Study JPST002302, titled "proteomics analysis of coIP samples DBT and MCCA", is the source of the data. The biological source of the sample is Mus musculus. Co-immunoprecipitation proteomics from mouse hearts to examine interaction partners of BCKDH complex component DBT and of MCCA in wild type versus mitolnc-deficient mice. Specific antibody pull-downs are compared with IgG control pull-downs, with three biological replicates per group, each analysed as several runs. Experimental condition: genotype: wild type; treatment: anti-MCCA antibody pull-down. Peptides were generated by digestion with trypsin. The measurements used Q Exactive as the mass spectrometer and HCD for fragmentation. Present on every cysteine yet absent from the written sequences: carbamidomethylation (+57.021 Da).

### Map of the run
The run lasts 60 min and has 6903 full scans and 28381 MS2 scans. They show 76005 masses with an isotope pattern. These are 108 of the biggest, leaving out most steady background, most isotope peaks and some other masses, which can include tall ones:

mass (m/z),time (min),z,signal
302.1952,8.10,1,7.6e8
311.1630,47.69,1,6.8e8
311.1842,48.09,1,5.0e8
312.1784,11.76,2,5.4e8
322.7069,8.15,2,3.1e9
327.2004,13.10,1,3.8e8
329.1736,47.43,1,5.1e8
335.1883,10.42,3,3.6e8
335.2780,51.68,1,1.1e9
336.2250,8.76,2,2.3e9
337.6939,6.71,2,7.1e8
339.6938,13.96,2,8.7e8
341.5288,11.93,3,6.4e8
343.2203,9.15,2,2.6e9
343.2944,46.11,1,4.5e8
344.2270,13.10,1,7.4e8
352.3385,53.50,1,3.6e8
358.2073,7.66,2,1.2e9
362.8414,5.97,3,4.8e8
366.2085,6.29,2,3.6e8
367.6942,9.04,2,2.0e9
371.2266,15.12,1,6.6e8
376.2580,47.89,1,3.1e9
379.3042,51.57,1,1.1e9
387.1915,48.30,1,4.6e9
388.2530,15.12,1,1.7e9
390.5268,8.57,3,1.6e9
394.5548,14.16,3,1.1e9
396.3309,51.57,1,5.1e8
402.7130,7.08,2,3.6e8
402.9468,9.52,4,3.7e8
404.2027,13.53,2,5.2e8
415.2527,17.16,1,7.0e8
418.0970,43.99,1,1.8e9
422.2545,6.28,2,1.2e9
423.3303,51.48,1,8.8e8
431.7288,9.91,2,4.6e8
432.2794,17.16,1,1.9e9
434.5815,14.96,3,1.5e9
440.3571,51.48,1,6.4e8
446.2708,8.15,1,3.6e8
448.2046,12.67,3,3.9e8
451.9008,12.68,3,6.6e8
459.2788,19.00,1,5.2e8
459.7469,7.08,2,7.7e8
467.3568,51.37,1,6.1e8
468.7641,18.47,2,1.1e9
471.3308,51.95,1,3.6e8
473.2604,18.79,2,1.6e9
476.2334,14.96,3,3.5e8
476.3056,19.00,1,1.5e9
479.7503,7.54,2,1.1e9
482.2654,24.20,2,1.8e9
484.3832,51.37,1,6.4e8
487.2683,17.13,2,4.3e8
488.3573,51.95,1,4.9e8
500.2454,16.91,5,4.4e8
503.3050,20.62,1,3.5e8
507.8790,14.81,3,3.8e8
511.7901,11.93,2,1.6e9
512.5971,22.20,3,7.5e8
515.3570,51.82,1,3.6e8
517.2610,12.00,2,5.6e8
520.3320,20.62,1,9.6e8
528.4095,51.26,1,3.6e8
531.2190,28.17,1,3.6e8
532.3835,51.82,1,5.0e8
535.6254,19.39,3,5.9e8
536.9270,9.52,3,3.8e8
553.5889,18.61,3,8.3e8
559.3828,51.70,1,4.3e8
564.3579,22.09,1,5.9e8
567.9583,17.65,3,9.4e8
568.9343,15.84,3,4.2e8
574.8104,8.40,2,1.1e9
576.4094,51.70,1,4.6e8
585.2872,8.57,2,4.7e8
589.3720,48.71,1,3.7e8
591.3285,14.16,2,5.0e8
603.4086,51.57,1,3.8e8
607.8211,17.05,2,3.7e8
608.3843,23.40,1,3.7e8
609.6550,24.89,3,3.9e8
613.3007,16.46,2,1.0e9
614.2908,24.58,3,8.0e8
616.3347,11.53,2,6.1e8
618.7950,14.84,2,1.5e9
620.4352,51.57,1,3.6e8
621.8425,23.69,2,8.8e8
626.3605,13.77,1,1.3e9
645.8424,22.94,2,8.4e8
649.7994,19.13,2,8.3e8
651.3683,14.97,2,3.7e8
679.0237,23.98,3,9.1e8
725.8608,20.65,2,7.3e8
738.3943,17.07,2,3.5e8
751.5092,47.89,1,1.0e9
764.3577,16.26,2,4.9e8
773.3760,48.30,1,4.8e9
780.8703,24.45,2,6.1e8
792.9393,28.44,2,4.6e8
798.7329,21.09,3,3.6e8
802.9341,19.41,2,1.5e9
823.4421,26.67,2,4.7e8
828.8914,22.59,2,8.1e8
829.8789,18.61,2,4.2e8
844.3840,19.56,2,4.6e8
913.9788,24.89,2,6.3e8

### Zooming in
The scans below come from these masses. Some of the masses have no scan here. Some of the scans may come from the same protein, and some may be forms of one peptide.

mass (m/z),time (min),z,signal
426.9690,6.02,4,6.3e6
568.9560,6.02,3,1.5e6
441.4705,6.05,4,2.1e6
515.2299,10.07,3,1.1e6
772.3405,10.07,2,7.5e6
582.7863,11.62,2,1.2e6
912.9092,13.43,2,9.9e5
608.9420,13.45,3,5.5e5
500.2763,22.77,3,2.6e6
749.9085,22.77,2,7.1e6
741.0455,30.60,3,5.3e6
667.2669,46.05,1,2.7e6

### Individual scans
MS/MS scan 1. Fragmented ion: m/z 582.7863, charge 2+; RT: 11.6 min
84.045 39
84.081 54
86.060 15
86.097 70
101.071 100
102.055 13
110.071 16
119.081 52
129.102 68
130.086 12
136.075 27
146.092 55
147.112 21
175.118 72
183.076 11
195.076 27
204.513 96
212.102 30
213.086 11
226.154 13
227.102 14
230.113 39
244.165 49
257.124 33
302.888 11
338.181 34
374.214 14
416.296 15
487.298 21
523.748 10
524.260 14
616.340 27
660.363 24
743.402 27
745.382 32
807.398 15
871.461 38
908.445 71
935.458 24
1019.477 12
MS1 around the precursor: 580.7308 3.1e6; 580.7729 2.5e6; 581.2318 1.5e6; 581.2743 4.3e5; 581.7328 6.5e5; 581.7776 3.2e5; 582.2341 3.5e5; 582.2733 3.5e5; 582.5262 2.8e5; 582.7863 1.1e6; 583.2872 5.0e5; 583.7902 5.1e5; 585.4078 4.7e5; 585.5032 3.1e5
Peaks accounted for: {"y1 +R": 175.118, "y3 +LK": 416.296, "y5 +ED": 660.363, "y6 +M[+15.9949]": 807.398, "y7 +Q": 935.458, "b2 +TQ": 230.113, "y6-CH4SO": 743.402, "y7-CH4SO": 871.461, "y8-NH3++": 523.748, "b2-H2O": 212.102, "b2-NH3": 213.086, "imm. E-H2O": 84.045, "imm. K-NH3": 84.081, "imm. L/I": 86.097, "imm. Q": 101.071, "imm. E": 102.055}
First choice: TQQM[+15.9949]EDLKR (confident)
Protein: Myosin-6 (Myh6, Q02566)

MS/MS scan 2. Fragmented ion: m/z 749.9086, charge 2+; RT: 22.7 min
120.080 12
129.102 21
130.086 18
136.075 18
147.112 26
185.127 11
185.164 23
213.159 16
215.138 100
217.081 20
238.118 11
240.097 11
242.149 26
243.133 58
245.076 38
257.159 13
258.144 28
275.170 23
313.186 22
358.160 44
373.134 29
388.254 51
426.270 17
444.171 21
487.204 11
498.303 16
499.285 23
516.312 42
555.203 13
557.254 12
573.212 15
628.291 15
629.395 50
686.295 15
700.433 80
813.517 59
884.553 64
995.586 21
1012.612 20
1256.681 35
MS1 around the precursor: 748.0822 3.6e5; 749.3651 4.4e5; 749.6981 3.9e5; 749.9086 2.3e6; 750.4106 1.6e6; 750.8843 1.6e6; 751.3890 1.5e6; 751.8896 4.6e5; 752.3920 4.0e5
Peaks accounted for: {"y1 +K": 147.112, "y2 +Q": 275.170, "y3 +L": 388.254, "y4 +Q": 516.312, "y5 +L": 629.395, "y6 +A": 700.433, "y7 +L": 813.517, "y8 +A": 884.553, "y9 +Q": 1012.612, "y11 +DE": 1256.681, "b2 +IE": 243.133, "b3 +D": 358.160, "b4 +E": 487.204, "b6 +QA": 686.295, "y1-H2O": 129.102, "y1-NH3": 130.086, "y2-H2O": 257.159, "y2-NH3": 258.144, "y4-H2O": 498.303, "y4-NH3": 499.285, "y9-NH3": 995.586, "a2": 215.138, "internal AL": 185.127, "internal ED-CO": 217.081, "internal LQ": 242.149, "internal ED": 245.076, "internal QAL": 313.186, "internal DEQ": 373.134, "internal LALQ": 426.270, "internal DEQA": 444.171}
First choice: IEDEQALALQLQK (confident)
Protein: Myosin-6 (Myh6, Q02566)

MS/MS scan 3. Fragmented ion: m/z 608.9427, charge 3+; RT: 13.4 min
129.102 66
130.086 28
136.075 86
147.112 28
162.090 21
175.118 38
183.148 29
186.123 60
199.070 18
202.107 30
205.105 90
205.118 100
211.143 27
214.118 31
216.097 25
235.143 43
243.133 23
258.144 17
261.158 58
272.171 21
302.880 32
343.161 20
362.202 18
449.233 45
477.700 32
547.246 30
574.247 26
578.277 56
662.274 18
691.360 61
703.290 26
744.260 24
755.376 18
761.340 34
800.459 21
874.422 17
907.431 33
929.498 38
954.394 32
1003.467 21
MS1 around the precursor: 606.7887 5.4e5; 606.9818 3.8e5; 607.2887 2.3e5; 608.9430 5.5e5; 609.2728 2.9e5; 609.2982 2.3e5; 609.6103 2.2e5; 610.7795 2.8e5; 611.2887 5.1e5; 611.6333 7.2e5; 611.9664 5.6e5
Peaks accounted for: {"y1 +K": 147.112, "y3 +SQ": 362.202, "y4 +S": 449.233, "y5 +E": 578.277, "y6 +L": 691.360, "y8 +SE": 907.431, "b4": 574.247, "b5 +E": 703.290, "y1-H2O": 129.102, "y1-NH3": 130.086, "y2-NH3": 258.144, "imm. Y": 136.075}
First choice: [-17.0265]-QK[+42.0106]YEESQSELESSQK (confident)
Protein: Myosin-6 (Myh6, Q02566) (or a close relative)
Another precursor seems to contribute: NVELVDGEEGR [z=2] - y1 175.118, b2 214.118, b3 343.161, y5 547.246, y6 662.274, y7 761.340, y8 874.422, y9 1003.467

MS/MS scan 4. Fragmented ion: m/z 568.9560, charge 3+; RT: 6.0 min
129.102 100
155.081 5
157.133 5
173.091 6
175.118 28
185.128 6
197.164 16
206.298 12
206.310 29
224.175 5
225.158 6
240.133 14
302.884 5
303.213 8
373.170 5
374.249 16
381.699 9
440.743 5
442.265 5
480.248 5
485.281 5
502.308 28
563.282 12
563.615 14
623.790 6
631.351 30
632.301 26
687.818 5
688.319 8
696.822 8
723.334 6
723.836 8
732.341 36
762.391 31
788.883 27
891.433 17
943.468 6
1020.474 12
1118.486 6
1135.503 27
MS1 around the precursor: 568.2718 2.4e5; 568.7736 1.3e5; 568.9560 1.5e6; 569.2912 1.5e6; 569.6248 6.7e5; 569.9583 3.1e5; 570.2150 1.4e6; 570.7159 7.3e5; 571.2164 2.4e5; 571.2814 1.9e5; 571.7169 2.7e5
Peaks accounted for: {"y1 +R": 175.118, "y2 +K": 303.213, "y3 +A": 374.249, "y4 +Q": 502.308, "y5 +E": 631.351, "y6 +M": 762.391, "y6++": 381.699, "y7 +E": 891.433, "y8 +E": 1020.474, "y9 +D": 1135.503, "y10++ +K": 632.301, "y11++ +E": 696.822, "y12++ +A": 732.341, "y13++ +L": 788.883, "b4": 442.265, "b8": 943.468, "y4-NH3": 485.281, "y10-NH3++": 623.790, "y11-H2O++": 687.818, "y12-H2O++": 723.334, "b2-H2O": 224.175, "b2-NH3": 225.158, "prec-NH3+++": 563.282, "internal LA-CO": 157.133, "internal LA": 185.128, "internal EKD": 373.170, "prec-NH3+++ M+1": 563.615, "y11-H2O++ M+1": 688.319, "y12-H2O++ M+1": 723.836}
First choice: KLAEKDEEMEQAKR (confident)
Protein: Myosin-6 (Myh6, Q02566) (or a close relative)

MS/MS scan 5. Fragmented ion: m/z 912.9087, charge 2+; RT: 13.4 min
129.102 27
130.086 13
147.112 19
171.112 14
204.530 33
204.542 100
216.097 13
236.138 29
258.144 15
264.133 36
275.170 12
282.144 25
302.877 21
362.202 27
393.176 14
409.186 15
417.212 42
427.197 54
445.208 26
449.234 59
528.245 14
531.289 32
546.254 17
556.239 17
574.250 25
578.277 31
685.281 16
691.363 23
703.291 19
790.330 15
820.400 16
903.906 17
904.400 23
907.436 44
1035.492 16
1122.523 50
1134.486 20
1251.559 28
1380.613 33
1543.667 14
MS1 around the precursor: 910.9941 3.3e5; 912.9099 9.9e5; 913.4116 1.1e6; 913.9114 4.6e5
Same neutral mass as scan 3, at another charge and at about the same time. Shared peaks include scan 3's b4, b5, y1, y3, y4, y5, y6 and y8.
Peaks accounted for: {"y1 +K": 147.112, "y2 +Q": 275.170, "y3 +S": 362.202, "y4 +S": 449.234, "y5 +E": 578.277, "y6 +L": 691.363, "y7 +E": 820.400, "y8 +S": 907.436, "y9 +Q": 1035.492, "y10 +S": 1122.523, "y11 +E": 1251.559, "y12 +E": 1380.613, "y13 +Y": 1543.667, "b2 +[-17.0265]-QK[+42.0106]": 282.144, "b3 +Y": 445.208, "b4 +E": 574.250, "b5 +E": 703.291, "b6 +S": 790.330, "y1-H2O": 129.102, "y1-NH3": 130.086, "y2-NH3": 258.144, "b2-H2O": 264.133, "b3-H2O": 427.197, "b4-H2O": 556.239, "b5-H2O": 685.281, "a3": 417.212, "a4": 546.254, "prec-H2O++": 903.906, "prec-NH3++": 904.400, "internal SQ": 216.097}
First choice: [-17.0265]-QK[+42.0106]YEESQSELESSQK (confident)
Protein: Myosin-6 (Myh6, Q02566) (or a close relative)

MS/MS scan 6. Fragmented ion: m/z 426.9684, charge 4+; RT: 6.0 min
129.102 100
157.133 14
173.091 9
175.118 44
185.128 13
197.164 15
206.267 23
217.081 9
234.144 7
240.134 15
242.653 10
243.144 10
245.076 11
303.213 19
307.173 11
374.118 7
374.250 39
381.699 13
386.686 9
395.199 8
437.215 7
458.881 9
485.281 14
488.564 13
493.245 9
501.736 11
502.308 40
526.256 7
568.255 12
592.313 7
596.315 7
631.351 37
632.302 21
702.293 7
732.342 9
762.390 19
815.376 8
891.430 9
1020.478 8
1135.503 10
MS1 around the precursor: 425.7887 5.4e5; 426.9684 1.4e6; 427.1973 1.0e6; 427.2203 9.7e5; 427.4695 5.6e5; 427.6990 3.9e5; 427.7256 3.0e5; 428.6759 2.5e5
Same neutral mass as scan 4, in a different charge state and at about the same time. The peaks in common include that scan's y5, y6, y6++, y7, y8, y9, y10++ and y12++.
Peaks accounted for: {"y1 +R": 175.118, "y2 +K": 303.213, "y3 +A": 374.250, "y4 +Q": 502.308, "y5 +E": 631.351, "y6 +M": 762.390, "y6++": 381.699, "y7 +E": 891.430, "y8 +E": 1020.478, "y9 +D": 1135.503, "y9++": 568.255, "y10++ +K": 632.302, "y12++ +AE": 732.342, "y12+++": 488.564, "y13+++ +L": 526.256, "y4-NH3": 485.281, "y4-NH3++": 243.144, "y5-H2O++": 307.173, "y7-H2O++": 437.215, "y8-H2O++": 501.736, "internal LA-CO": 157.133, "internal LA": 185.128, "internal DE-CO": 217.081, "internal DE": 245.076, "internal DEE": 374.118}
First choice: KLAEKDEEMEQAKR (confident)
Protein: Myosin-6 (Myh6, Q02566) (or a close relative)

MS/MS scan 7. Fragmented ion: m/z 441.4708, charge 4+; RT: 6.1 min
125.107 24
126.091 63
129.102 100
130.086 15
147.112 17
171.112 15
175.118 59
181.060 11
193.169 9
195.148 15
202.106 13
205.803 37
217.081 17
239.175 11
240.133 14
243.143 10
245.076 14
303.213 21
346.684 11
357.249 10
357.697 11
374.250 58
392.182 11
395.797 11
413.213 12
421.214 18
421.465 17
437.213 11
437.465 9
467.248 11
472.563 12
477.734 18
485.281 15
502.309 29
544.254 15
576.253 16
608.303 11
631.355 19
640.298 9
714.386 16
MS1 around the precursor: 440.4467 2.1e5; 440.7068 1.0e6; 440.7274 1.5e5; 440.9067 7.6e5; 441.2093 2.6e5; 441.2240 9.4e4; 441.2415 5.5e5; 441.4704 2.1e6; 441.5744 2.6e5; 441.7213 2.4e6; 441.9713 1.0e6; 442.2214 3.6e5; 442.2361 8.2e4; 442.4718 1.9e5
Relative to scan 4, this peptide measures about 58.01 Da heavier. Recurring here: that scan's y1, y2, y3, y4 and y5.
Peaks accounted for: {"y1 +R": 175.118, "y2 +K": 303.213, "y3 +A": 374.250, "y4 +Q": 502.309, "y5 +E": 631.355, "y9++": 576.253, "y10++ +K": 640.298, "b1 +[+42.0106]-K": 171.112, "y4-NH3": 485.281, "y4-NH3++": 243.143, "y6-CH4SO": 714.386, "y9-CH4SO++": 544.254, "y10-CH4SO++": 608.303, "b4-NH3": 467.248, "prec-NH3++++": 437.213, "prec-NH3++++ M+1": 437.465}
First choice: [+42.0106]-KLAEKDEEM[+15.9949]EQAKR (likely); K[+42.0106]LAEKDEEM[+15.9949]EQAKR (unlikely); KLAEK[+42.0106]DEEM[+15.9949]EQAKR (unlikely)
Protein: Myosin-6 (Myh6, Q02566) (or a close relative)

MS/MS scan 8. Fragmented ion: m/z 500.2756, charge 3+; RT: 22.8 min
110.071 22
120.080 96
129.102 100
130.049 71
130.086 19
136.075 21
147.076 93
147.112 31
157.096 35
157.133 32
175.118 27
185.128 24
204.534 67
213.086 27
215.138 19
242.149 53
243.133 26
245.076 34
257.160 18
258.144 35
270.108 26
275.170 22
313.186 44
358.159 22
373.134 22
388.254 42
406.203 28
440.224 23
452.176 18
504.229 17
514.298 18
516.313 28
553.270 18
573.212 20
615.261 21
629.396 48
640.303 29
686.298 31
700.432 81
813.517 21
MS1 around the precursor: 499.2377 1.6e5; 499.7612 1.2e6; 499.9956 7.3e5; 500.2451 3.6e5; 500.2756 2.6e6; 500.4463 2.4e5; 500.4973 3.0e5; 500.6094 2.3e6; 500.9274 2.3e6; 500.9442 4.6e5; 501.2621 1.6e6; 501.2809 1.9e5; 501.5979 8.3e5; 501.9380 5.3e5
Same neutral mass as scan 2, in a different charge state and at about the same time. Recurring here: that scan's b6, y1, y2, y3, y4, y5, y6 and y7.
Peaks accounted for: {"y1 +K": 147.112, "y2 +Q": 275.170, "y3 +L": 388.254, "y4 +Q": 516.313, "y5 +L": 629.396, "y6 +A": 700.432, "y7 +L": 813.517, "b2 +IE": 243.133, "b3 +D": 358.159, "b5 +EQ": 615.261, "b6 +A": 686.298, "y1-H2O": 129.102, "y1-NH3": 130.086, "y2-H2O": 257.160, "y2-NH3": 258.144, "a2": 215.138, "internal QAL": 313.186, "internal DEQ": 373.134}
First choice: IEDEQALALQLQK (confident)
Protein: Myosin-6 (Myh6, Q02566)

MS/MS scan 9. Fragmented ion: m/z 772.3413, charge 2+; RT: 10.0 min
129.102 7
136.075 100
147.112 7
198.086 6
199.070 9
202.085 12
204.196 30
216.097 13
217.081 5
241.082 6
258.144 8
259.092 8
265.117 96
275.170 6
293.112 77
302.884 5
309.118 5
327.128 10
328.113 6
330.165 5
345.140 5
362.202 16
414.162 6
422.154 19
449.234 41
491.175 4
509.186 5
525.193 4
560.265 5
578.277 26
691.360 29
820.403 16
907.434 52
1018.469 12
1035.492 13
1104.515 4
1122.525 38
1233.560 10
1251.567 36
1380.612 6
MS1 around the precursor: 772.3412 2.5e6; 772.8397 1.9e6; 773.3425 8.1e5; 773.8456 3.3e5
Against scan 5, this peptide measures about 281.13 Da lighter. Recurring here: scan 5's y5, y6, y7, y8, y9, y10, y11 and y12. Moved by the same mass: scan 5's b4 to 293.112 (b2 here), b5 to 422.154 (b3 here), b6 to 509.186 (b4 here).
Peaks accounted for: {"y1 +K": 147.112, "y2 +Q": 275.170, "y3 +S": 362.202, "y4 +S": 449.234, "y5 +E": 578.277, "y6 +L": 691.360, "y7 +E": 820.403, "y8 +S": 907.434, "y9 +Q": 1035.492, "y10 +S": 1122.525, "y11 +E": 1251.567, "y12 +E": 1380.612, "b2 +YE": 293.112, "b3 +E": 422.154, "b4 +S": 509.186, "y1-H2O": 129.102, "y2-NH3": 258.144, "y5-H2O": 560.265, "y9-NH3": 1018.469, "y10-H2O": 1104.515, "y11-H2O": 1233.560, "b4-H2O": 491.175, "a2": 265.117, "internal SQ-H2O": 198.086, "internal ES-H2O": 199.070, "internal SQ": 216.097, "internal ES": 217.081, "internal EE-H2O": 241.082, "internal EE": 259.092, "internal ESQ-H2O": 327.128, "internal SEL": 330.165, "internal ESQ": 345.140, "imm. Y": 136.075}
First choice: YEESQSELESSQK (confident)
Protein: Myosin-6 (Myh6, Q02566) (or a close relative)

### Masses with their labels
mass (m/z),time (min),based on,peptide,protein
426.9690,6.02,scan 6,KLAEKDEEMEQAKR,Myh6 (or a close relative)
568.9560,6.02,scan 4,KLAEKDEEMEQAKR,Myh6 (or a close relative)
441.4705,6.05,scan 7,[+42.0106]-KLAEKDEEM[+15.9949]EQAKR (site uncertain),Myh6 (or a close relative)
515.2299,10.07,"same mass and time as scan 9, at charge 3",YEESQSELESSQK,Myh6 (or a close relative)
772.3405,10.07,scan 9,YEESQSELESSQK,Myh6 (or a close relative)
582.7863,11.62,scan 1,TQQM[+15.9949]EDLKR,Myh6
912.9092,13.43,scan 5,[-17.0265]-QK[+42.0106]YEESQSELESSQK,Myh6 (or a close relative)
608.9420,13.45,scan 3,[-17.0265]-QK[+42.0106]YEESQSELESSQK,Myh6 (or a close relative)
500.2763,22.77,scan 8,IEDEQALALQLQK,Myh6
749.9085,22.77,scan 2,IEDEQALALQLQK,Myh6
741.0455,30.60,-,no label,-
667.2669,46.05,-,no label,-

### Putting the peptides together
- Scans 1, 2, 3, 4, 5, 6, 7, 8 and 9: 5 peptides of Myosin-6 (Myh6, Q02566). These scans cover residues 1096-1108, 1311-1319, 1460-1474 and 1577-1590 of its 1938 residues. 3 of the peptides could also come from a close relative.